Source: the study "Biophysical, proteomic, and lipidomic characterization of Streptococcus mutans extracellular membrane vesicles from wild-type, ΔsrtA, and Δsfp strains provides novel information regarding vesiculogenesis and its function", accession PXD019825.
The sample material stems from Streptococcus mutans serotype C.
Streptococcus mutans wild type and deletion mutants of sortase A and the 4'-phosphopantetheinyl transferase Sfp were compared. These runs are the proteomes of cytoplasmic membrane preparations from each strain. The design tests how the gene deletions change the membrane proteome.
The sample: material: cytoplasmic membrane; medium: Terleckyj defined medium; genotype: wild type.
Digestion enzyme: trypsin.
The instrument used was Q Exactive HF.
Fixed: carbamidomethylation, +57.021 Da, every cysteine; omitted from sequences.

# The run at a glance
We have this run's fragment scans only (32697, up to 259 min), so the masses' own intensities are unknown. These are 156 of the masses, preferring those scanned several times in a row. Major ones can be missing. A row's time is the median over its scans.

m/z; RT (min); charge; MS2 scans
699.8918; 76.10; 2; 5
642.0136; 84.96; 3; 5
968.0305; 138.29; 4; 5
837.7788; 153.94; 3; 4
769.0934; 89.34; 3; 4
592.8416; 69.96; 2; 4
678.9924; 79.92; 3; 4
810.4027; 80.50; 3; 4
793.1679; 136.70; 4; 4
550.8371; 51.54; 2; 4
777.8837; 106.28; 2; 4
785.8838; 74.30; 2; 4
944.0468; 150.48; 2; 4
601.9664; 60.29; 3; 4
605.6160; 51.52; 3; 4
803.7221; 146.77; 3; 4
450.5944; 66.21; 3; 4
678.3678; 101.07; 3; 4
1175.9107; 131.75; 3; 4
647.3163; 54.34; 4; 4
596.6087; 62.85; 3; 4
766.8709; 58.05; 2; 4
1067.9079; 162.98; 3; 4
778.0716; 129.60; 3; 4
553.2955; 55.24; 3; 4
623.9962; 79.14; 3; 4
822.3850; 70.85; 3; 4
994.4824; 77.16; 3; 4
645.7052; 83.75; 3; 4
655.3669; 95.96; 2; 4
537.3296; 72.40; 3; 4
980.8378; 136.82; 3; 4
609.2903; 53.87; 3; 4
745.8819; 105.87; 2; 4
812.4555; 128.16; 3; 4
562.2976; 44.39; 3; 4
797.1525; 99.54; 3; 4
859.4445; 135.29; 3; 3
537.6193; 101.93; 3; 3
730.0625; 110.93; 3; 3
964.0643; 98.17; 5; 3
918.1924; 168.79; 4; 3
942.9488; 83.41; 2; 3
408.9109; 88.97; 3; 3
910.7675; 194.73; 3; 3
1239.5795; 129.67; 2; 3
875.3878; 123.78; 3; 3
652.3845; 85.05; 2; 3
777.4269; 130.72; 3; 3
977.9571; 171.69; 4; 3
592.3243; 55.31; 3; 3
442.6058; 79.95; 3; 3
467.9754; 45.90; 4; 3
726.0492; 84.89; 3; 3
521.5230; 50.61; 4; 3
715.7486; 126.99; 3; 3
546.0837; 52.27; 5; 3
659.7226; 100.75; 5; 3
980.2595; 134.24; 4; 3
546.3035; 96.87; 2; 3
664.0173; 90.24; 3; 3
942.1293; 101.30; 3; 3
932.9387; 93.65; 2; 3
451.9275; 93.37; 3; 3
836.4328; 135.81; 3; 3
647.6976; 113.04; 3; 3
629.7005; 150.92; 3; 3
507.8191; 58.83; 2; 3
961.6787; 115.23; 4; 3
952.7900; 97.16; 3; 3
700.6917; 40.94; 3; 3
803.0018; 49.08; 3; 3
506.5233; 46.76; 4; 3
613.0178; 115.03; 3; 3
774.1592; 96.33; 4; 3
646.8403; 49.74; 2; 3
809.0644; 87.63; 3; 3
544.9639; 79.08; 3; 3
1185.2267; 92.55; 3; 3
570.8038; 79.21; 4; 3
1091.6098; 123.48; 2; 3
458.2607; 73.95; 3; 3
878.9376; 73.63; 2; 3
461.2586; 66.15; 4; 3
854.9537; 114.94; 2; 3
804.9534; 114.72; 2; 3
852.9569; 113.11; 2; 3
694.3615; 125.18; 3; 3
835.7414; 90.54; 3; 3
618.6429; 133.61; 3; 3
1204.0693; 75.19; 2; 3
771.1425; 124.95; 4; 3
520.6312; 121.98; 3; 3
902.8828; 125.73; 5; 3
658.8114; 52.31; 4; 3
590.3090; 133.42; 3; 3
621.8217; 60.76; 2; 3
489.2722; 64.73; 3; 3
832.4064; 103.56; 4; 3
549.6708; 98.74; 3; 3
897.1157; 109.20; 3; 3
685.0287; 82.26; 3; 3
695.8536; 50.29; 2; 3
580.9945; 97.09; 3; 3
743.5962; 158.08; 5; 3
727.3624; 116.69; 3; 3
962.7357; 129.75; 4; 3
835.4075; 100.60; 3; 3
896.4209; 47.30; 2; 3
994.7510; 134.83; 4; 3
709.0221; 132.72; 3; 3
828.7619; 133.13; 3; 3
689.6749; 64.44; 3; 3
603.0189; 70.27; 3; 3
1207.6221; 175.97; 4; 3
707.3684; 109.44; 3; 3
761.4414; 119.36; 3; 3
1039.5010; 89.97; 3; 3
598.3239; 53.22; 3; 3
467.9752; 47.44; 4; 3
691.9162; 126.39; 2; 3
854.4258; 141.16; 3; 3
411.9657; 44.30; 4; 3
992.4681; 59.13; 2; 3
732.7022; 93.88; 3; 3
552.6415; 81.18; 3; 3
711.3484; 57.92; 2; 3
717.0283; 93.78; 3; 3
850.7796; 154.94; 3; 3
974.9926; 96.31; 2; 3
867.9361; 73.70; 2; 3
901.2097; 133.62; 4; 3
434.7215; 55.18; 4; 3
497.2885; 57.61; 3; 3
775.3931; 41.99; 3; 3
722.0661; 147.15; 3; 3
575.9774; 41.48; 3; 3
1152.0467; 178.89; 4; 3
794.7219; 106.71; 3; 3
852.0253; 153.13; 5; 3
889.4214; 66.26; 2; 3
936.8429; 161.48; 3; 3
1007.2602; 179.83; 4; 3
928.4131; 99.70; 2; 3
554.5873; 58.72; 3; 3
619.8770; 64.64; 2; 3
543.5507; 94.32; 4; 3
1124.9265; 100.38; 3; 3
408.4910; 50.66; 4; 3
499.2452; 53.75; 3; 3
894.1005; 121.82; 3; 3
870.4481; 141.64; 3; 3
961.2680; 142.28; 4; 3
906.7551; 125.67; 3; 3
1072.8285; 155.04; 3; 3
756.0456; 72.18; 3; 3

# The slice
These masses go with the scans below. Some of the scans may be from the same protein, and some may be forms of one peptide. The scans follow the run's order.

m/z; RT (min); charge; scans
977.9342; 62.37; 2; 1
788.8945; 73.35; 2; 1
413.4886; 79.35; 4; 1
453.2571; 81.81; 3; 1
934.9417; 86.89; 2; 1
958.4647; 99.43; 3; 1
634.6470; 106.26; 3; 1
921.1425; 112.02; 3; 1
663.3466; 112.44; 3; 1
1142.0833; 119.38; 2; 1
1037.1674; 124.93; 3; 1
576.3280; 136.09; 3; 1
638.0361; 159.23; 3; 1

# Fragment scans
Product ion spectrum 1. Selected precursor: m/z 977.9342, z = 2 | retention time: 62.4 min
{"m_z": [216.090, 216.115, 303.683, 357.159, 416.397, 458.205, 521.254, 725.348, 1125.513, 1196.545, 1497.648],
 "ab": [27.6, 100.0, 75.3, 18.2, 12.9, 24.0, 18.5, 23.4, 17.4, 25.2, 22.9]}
Marked peaks:
- 521.25: y5
- 725.35: y7
- 1125.51: y11
- 1196.55: y12
- 1497.65: y14
- 458.21: b4
- 357.16: int. PMQ
Sequence: TPMQWDASQNAGFSTADK
Certainty: 90%

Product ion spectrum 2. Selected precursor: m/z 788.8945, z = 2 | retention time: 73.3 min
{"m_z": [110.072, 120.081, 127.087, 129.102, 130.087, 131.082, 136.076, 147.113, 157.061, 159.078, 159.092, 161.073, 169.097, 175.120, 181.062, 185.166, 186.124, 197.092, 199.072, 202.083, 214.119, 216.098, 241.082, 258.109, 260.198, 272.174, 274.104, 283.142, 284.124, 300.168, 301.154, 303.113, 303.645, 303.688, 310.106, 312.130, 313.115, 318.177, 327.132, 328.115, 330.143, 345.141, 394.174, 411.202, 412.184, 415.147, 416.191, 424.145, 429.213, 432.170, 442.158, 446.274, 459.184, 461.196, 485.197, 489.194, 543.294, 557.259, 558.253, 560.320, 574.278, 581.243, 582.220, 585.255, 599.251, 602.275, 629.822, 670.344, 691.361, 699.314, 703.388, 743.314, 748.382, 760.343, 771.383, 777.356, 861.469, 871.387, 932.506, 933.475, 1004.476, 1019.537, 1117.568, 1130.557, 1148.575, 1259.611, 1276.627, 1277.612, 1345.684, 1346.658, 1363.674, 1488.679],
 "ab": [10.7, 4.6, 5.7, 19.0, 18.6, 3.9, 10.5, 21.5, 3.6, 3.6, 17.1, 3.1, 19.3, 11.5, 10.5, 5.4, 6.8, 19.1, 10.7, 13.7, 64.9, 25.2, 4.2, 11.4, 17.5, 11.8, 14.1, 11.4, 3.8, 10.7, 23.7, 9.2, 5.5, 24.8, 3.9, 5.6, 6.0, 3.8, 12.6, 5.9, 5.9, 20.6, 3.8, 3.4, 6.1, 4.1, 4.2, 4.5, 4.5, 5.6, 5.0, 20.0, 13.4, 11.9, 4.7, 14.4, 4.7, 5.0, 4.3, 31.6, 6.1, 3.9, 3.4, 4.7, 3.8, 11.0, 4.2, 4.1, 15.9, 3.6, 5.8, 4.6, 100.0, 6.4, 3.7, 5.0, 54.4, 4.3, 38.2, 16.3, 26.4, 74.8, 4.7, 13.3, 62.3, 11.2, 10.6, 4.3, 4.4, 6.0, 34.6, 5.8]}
Marked peaks:
- 147.11: y1
- 260.20: y2
- 446.27: y3
- 560.32: y4
- 691.36: y5
- 748.38: y6
- 861.47: y7
- 932.51: y8
- 1019.54: y9
- 1148.58: y10
- 1276.63: y11
- 1363.67: y12
- 214.12: b2
- 301.15: b3
- 429.21: b4
- 558.25: b5
- 129.10: y1-H2O
- 130.09: y1-NH3
- 543.29: y4-NH3
- 1130.56: y10-H2O
- 1259.61: y11-NH3
- 629.82: y11-H2O++
- 1346.66: y12-NH3
- 197.09: b2-NH3
- 283.14: b3-H2O
- 284.12: b3-NH3
- 411.20: b4-H2O
- 412.18: b4-NH3
- 186.12: a2
- 131.08: int. SA-CO
- 159.08: int. SA
- 202.08: int. NS
- 216.10: int. SQ
- 258.11: int. QE
- 303.11: int. GMN
- 312.13: int. NSQ-H2O
- 327.13: int. SQE-H2O
- 330.14: int. NSQ
- 345.14: int. SQE
- 432.17: int. MNW
- 459.18: int. NSQE
- 489.19: int. GMNW
- 159.09: immonium W
Sequence: VNSQESALGMNWIK
Certainty: 99%

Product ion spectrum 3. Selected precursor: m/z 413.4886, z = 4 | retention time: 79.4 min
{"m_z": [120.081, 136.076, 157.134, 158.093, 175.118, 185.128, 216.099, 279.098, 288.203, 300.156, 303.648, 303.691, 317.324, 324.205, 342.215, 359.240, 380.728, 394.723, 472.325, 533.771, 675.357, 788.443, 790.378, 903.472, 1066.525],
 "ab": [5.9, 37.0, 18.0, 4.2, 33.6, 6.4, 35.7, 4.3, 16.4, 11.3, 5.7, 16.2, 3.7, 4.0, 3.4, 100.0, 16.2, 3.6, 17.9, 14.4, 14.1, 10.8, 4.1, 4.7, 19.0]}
Marked peaks:
- 175.12: y1
- 288.20: y2
- 359.24: y3
- 472.33: y4
- 675.36: b5
- 788.44: b6
- 394.72: b6++
- 1066.53: b8
- 533.77: b8++
- 158.09: y1-NH3
- 342.22: y3-NH3
- 157.13: int. IA-CO
- 185.13: int. IA
- 279.10: int. YD
- 120.08: immonium F
- 136.08: immonium Y
Sequence: KRFDQIYDLIAIR
Certainty: 99%

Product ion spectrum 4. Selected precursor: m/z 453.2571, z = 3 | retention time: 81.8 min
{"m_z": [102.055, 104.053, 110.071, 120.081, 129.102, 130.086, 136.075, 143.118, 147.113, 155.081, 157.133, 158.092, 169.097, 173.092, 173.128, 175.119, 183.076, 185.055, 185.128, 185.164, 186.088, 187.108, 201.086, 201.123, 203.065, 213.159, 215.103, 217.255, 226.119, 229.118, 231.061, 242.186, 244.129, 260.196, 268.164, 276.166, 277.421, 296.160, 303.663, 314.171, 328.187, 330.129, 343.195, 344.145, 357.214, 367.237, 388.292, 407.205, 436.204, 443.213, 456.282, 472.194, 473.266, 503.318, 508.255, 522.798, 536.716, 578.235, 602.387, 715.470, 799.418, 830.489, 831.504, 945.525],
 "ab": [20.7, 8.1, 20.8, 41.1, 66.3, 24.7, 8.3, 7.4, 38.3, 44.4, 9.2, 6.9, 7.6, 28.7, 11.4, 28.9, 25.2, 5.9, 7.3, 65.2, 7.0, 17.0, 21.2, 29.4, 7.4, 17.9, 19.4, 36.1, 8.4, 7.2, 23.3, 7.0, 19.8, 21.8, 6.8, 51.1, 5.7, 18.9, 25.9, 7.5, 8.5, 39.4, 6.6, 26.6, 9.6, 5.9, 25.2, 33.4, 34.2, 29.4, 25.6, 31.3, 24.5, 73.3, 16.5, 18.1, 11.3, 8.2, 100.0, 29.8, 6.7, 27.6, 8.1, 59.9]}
Marked peaks:
- 147.11: y1
- 260.20: y2
- 388.29: y3
- 503.32: y4
- 602.39: y5
- 715.47: y6
- 945.53: y8
- 473.27: y8++
- 522.80: y9++
- 201.09: b2
- 314.17: b3
- 129.10: y1-H2O
- 130.09: y1-NH3
- 242.19: y2-H2O
- 183.08: b2-H2O
- 296.16: b3-H2O
- 102.06: a1
- 173.09: a2
- 328.19: int. LVD
- 330.13: int. VDD
- 343.20: int. VDK
- 344.15: int. DDI
- 357.21: int. DKI
- 443.21: int. LVDD
- 456.28: int. IVDK
Sequence: EALVDDIVDKIK
Certainty: 99%

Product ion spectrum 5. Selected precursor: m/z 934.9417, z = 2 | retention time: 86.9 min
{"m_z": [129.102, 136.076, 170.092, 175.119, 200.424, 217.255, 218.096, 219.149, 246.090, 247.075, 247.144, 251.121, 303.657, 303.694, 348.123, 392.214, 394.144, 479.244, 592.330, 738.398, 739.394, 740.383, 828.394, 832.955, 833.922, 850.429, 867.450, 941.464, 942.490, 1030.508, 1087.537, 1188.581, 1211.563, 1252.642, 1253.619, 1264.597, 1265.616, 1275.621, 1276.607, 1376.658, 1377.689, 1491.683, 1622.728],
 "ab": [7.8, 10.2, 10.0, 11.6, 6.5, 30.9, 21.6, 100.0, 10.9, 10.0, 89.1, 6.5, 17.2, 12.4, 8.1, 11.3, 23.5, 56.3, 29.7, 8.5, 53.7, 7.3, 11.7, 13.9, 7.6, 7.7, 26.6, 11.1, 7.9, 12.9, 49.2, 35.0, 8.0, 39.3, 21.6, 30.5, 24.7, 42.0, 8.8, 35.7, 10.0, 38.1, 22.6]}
Marked peaks:
- 175.12: y1
- 739.39: y6
- 867.45: y7
- 850.43: y7-NH3
- 136.08: immonium Y
Sequence: VEYKSHEEQLAENHR
Certainty: 40%

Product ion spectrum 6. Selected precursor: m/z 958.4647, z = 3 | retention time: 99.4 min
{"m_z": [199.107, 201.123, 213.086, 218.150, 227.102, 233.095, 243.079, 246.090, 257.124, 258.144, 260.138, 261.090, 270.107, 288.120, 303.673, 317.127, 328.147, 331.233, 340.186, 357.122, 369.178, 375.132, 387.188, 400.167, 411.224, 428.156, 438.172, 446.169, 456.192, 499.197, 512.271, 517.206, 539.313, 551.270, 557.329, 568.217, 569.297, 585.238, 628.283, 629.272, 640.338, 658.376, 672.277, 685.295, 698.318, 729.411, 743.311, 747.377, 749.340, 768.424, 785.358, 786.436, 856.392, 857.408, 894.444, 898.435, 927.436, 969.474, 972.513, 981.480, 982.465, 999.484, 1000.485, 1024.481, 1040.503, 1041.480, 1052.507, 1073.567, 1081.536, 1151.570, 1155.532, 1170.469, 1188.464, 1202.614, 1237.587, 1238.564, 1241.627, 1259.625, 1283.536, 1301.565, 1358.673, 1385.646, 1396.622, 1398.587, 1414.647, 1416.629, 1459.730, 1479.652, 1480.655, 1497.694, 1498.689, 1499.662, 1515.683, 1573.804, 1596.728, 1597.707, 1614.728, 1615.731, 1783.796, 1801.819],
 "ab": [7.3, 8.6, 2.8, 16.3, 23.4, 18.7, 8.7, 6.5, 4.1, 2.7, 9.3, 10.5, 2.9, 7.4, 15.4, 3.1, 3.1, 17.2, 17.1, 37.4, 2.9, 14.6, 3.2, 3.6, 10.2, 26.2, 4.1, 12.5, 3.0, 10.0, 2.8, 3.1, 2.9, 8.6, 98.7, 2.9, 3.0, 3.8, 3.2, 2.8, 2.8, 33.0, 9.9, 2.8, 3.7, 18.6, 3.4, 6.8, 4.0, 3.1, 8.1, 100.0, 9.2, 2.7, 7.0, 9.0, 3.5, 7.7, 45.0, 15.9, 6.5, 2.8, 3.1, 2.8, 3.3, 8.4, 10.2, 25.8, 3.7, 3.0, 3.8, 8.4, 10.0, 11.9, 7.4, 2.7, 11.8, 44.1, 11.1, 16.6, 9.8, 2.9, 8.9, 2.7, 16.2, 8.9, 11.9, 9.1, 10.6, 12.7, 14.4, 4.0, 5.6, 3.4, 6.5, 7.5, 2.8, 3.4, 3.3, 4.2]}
Marked peaks:
- 218.15: y2
- 331.23: y3
- 557.33: y5
- 658.38: y6
- 729.41: y7
- 786.44: y8
- 972.51: y9
- 1073.57: y10
- 1202.61: y11
- 1259.63: y12
- 1459.73: y14
- 261.09: b2
- 375.13: b3
- 446.17: b4
- 517.21: b5
- 1188.46: b11
- 1301.57: b12
- 1414.65: b13
- 1515.68: b14
- 201.12: y2-NH3
- 539.31: y5-H2O
- 768.42: y8-H2O
- 1241.63: y12-H2O
- 243.08: b2-H2O
- 357.12: b3-H2O
- 428.16: b4-H2O
- 499.20: b5-H2O
- 1170.47: b11-H2O
- 1283.54: b12-H2O
- 1396.62: b13-H2O
- 1497.69: b14-H2O
- 749.34: b14-H2O++
- 1596.73: b15-H2O
- 1783.80: b17-NH3
- 233.10: a2
- 199.11: int. TP
- 227.10: int. PE
- 246.09: int. MN
- 257.12: int. NAA
- 258.14: int. TVG
- 270.11: int. GET-H2O
- 288.12: int. GET
- 317.13: int. MNA
- 328.15: int. TPE
- 340.19: int. PEI
- 387.19: int. TVGE
- 411.22: int. PEIA
- 438.17: int. GQHD
- 1498.69: b14-H2O isotope
Sequence: EMNAASFGQHDLLTVGETWGATPEIAK
Certainty: 99%

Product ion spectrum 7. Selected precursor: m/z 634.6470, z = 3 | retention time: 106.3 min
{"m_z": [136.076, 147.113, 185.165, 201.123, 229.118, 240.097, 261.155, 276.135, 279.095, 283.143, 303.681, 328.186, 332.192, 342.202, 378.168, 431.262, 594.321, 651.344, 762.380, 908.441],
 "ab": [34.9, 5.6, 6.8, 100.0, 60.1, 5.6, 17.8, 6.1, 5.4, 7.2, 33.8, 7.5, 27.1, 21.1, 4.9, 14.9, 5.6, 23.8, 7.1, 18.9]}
Marked peaks:
- 147.11: y1
- 261.16: y2
- 332.19: y3
- 431.26: y4
- 594.32: y5
- 651.34: y6
- 908.44: y8
- 229.12: b2
- 342.20: b3
- 762.38: y7-NH3
- 201.12: a2
- 276.14: int. FQ
- 279.10: int. DY
- 328.19: int. LVD
- 378.17: int. VDY
- 136.08: immonium Y
Sequence: DLLVDYFQEQGYVANK
Certainty: 99%

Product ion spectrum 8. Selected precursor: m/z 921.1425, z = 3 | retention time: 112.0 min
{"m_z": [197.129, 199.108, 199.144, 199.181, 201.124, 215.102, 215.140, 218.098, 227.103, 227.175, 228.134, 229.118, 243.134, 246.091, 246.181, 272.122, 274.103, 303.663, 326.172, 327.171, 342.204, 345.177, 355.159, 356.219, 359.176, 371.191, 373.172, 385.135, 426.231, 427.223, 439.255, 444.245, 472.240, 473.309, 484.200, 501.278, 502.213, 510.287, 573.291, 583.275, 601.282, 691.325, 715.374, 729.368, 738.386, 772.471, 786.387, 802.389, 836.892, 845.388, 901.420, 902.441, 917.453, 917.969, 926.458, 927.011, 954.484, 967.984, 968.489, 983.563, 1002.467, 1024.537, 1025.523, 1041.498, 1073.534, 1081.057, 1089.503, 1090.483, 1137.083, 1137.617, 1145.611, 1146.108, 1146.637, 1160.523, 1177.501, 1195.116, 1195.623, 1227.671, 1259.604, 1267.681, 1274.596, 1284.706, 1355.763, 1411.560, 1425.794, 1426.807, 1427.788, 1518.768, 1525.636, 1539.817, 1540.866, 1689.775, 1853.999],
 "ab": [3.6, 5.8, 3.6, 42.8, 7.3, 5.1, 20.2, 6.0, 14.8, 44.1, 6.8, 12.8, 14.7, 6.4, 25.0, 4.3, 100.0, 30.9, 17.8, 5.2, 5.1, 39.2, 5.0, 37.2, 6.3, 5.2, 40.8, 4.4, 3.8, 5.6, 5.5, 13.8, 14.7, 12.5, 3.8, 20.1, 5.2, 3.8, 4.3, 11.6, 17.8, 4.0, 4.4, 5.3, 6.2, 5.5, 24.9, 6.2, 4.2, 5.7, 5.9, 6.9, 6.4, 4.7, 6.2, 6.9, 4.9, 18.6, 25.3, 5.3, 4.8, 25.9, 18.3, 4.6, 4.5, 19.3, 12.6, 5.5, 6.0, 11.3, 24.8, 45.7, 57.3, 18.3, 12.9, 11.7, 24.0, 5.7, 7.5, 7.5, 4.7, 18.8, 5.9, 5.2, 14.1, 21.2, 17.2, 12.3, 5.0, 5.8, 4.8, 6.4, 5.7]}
Marked peaks:
- 246.18: y2
- 473.31: y4
- 772.47: y6
- 444.25: y7++
- 1227.67: y10
- 1284.71: y11
- 917.45: y16++
- 967.98: y17++
- 1024.54: y18++
- 1081.06: y19++
- 1145.61: y20++
- 1195.12: y21++
- 274.10: b3
- 373.17: b4
- 472.24: b5
- 601.28: b6
- 1267.68: y11-NH3
- 1137.08: y20-NH3++
- 355.16: b4-H2O
- 583.28: b6-H2O
- 1025.52: b10-NH3
- 345.18: a4
- 573.29: a6
- 272.12: int. GDV
- 342.20: int. VEI
- 356.22: int. EII
- 371.19: int. GDVV
- 968.49: y17++ isotope
- 1146.11: y20++ isotope
- 1195.62: y21++ isotope
Sequence: TGDVVEIITNSNSFGPSRDWINIVK
Certainty: 99%
Likely co-fragmented peptide: NMITGAAQM[Oxidation]DGAILVVASTDGPMPQTR/3 at m/z 921.12, with b2 246.09, b3 359.18, y4 501.28, y6 729.37, y7 786.39, y8 901.42, y9 1002.47, y10 1089.50, b12 1177.50, y12 1259.60

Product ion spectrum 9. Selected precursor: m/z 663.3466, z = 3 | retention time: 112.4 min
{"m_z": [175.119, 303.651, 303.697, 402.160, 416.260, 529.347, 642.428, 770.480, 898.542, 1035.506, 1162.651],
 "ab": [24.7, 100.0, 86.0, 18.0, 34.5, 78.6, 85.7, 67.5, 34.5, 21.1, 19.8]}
Marked peaks:
- 175.12: y1
- 416.26: y3
- 529.35: y4
- 642.43: y5
- 770.48: y6
- 898.54: y7
- 1162.65: y9
Sequence: NSNSIFYTYQQLIQLR
Certainty: 90%

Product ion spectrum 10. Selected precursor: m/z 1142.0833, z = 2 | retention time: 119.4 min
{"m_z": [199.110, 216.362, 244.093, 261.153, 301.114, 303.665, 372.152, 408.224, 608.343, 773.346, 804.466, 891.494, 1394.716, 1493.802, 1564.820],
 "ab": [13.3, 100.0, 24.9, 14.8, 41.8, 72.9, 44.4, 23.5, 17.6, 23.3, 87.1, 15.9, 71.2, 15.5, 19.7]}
Marked peaks:
- 261.15: y2
- 408.22: y3
- 608.34: y5
- 804.47: y7
- 891.49: y8
- 1394.72: y13
- 1493.80: y14
- 1564.82: y15
- 244.09: b2
- 301.11: b3
- 372.15: b4
- 773.35: b8-NH3
Sequence: NEGALYAAVGFGELSPVTVFNK
Certainty: 99%

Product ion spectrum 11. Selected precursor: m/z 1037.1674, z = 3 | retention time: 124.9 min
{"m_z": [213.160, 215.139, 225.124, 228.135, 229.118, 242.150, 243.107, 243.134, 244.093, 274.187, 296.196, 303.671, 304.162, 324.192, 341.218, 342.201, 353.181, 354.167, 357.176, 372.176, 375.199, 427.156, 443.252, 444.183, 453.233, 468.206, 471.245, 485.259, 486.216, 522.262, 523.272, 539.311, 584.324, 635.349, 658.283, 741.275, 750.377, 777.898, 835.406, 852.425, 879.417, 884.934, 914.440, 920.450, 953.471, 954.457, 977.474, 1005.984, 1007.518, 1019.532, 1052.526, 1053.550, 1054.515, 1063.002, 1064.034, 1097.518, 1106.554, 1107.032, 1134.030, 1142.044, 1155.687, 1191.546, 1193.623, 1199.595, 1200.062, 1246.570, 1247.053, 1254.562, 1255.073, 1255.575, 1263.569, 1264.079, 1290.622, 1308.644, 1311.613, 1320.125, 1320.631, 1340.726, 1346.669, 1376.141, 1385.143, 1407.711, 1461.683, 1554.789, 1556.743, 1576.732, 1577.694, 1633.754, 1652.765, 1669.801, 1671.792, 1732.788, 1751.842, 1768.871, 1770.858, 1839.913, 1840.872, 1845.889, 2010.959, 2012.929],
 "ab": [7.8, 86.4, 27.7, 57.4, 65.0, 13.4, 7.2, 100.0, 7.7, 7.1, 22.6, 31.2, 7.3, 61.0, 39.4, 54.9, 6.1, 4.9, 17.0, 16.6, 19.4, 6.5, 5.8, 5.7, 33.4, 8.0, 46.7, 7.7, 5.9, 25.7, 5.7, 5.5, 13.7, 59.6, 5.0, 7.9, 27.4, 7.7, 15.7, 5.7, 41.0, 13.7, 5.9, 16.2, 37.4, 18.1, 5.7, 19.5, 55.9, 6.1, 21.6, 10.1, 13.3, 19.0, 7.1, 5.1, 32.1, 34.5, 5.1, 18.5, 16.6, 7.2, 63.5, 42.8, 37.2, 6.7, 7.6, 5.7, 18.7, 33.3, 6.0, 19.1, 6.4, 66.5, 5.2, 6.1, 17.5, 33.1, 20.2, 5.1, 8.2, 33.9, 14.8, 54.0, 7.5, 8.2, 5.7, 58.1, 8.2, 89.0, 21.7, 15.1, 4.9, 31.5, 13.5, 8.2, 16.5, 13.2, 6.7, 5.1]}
Marked peaks:
- 304.16: y2
- 375.20: y3
- 522.26: y4
- 635.35: y5
- 750.38: y6
- 879.42: y7
- 1007.52: y8
- 1193.62: y10
- 1308.64: y11
- 1407.71: y12
- 1554.79: y13
- 777.90: y13++
- 1669.80: y14
- 835.41: y14++
- 1768.87: y15
- 884.93: y15++
- 1839.91: y16
- 920.45: y16++
- 977.47: y17++
- 2010.96: y18
- 1005.98: y18++
- 1063.00: y19++
- 1142.04: y21++
- 1263.57: y23++
- 1320.13: y24++
- 243.13: b2
- 342.20: b3
- 471.25: b4
- 584.32: b5
- 1290.62: y11-H2O
- 1652.77: y14-NH3
- 1751.84: y15-NH3
- 1054.52: y19-NH3++
- 1097.52: y20-H2O++
- 1254.56: y23-H2O++
- 1255.07: y23-NH3++
- 1311.61: y24-NH3++
- 1376.14: y25-NH3++
- 225.12: b2-H2O
- 324.19: b3-H2O
- 453.23: b4-H2O
- 1107.03: b21-H2O++
- 215.14: a2
- 443.25: a4
- 213.16: int. LV
- 229.12: int. VE
- 242.15: int. LQ
- 243.11: int. GNA
- 244.09: int. QD
- 357.18: int. LQD
- 486.22: int. ELQD
- 1255.58: y23-NH3++ isotope
- 1320.63: y24++ isotope
Sequence: ELVELQDASNGNAVDFVDSVKEDIFAER
Certainty: 99%
Likely co-fragmented peptide: VQLVGDDFFVTNTDYLAR/2 at m/z 1037.01, with b2 228.14, b3 341.22, y8 953.47, y10 1199.60, y11 1346.67, y13 1576.73, y14 1633.75, y16 1845.89

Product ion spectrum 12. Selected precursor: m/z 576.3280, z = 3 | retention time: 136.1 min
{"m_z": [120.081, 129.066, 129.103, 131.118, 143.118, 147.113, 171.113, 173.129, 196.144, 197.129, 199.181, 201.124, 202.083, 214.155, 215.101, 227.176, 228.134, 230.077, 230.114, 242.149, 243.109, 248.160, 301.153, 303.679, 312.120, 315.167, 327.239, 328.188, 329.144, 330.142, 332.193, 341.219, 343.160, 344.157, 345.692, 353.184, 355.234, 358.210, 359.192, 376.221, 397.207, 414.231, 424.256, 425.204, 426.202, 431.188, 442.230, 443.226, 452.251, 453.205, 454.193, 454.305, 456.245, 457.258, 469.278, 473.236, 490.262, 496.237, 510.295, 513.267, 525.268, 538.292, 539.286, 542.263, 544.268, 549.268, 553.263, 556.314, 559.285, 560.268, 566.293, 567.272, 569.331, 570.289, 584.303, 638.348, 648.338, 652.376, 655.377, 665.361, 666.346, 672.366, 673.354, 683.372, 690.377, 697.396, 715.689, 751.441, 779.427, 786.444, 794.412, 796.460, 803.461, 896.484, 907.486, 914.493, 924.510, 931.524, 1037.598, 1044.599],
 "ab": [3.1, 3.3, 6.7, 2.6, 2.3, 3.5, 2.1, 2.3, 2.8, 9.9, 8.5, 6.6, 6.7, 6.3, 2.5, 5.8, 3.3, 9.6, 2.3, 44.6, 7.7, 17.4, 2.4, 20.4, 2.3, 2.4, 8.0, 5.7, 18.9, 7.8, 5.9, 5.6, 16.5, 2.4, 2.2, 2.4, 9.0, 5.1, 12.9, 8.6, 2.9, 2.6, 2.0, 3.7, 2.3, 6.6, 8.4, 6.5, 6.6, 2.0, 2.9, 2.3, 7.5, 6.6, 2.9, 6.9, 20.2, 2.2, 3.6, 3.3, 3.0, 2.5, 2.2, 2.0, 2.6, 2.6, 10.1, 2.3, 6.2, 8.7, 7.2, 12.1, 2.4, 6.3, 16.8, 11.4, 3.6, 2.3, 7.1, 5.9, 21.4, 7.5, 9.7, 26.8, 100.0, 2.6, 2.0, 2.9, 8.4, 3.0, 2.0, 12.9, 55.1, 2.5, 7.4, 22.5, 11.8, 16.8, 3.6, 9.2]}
Marked peaks:
- 147.11: y1
- 248.16: y2
- 376.22: y3
- 490.26: y4
- 690.38: y6
- 345.69: y6++
- 803.46: y7
- 931.52: y8
- 1044.60: y9
- 129.07: b2
- 242.15: b3
- 355.23: b4
- 469.28: b5
- 584.30: b6
- 683.37: b7
- 796.46: b8
- 924.51: b9
- 1037.60: b10
- 129.10: y1-H2O
- 358.21: y3-H2O
- 359.19: y3-NH3
- 473.24: y4-NH3
- 559.29: y5-H2O
- 560.27: y5-NH3
- 672.37: y6-H2O
- 673.35: y6-NH3
- 914.49: y8-NH3
- 457.26: y8-H2O++
- 452.25: b5-NH3
- 566.29: b6-H2O
- 567.27: b6-NH3
- 665.36: b7-H2O
- 666.35: b7-NH3
- 779.43: b8-NH3
- 907.49: b9-NH3
- 214.16: a3
- 327.24: a4
- 655.38: a7
- 143.12: int. GL-CO
- 171.11: int. GL
- 173.13: int. LS-CO
- 199.18: int. LL-CO
- 201.12: int. LS
- 202.08: int. SN
- 215.10: int. DV
- 227.18: int. LL
- 228.13: int. LN
- 230.08: int. ND
- 230.11: int. QT
- 243.11: int. NQ
- 315.17: int. LSN
- 328.19: int. DVL
- 329.14: int. NDV
- 330.14: int. SNQ
- 341.22: int. LLN
- 343.16: int. LND
- 344.16: int. NQT
- 431.19: int. SNQT
- 442.23: int. LNDV
- 443.23: int. LSNQ
- 454.31: int. VLQI
- 456.25: int. LLND
Sequence: AGLLNDVLQILSNQTK
Certainty: 99%

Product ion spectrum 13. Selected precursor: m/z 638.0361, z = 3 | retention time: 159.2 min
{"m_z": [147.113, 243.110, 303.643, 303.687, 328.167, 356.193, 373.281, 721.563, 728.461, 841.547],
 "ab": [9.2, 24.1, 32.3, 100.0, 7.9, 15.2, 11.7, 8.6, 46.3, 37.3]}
Marked peaks:
- 147.11: y1
- 373.28: y3
- 728.46: y6
- 841.55: y7
- 328.17: b3-H2O
- 356.19: int. INQ
Sequence: MTLGQQIDALINQIILK
Certainty: 90%

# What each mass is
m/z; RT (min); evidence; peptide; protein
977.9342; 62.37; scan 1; TPMQWDASQNAGFSTADK; dexB
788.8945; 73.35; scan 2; VNSQESALGMNWIK; GTP diphosphokinase (A0AAX1K114)
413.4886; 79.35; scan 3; KRFDQIYDLIAIR; GTP diphosphokinase (A0AAX1K114)
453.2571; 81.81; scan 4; EALVDDIVDKIK; GTP diphosphokinase (A0AAX1K114)
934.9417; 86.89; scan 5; VEYKSHEEQLAENHR (only a guess); GTP diphosphokinase (A0AAX1K114), if the peptide is right
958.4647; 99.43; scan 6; EMNAASFGQHDLLTVGETWGATPEIAK; dexB
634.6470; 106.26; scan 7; DLLVDYFQEQGYVANK; GTP diphosphokinase (A0AAX1K114)
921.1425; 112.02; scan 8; TGDVVEIITNSNSFGPSRDWINIVK; GTP diphosphokinase (A0AAX1K114)
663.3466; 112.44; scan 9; NSNSIFYTYQQLIQLR; dexB
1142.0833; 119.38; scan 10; NEGALYAAVGFGELSPVTVFNK; GTP diphosphokinase (A0AAX1K114)
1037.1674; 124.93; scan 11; ELVELQDASNGNAVDFVDSVKEDIFAER; GTP diphosphokinase (A0AAX1K114)
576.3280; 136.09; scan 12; AGLLNDVLQILSNQTK; GTP diphosphokinase (A0AAX1K114)
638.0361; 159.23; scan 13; MTLGQQIDALINQIILK; Zinc-dependent MarR family transcriptional regulator (A0AAX1K2R6)

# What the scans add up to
- Scans 1, 6 and 9: 3 peptides of Glucan 1,6-alpha-glucosidase (dexB, Q99040). These scans cover residues 220-246, 403-420 and 440-455 of its 536 residues.
- Scans 2, 3, 4, 7, 8, 10, 11 and 12: 8 peptides of GTP diphosphokinase (IGS65_007020, A0AAX1K114). These scans cover residues 215-226, 257-269, 353-394, 446-470, 496-511, 529-550 and 674-689 of its 740 residues. Scan 5 may belong here too.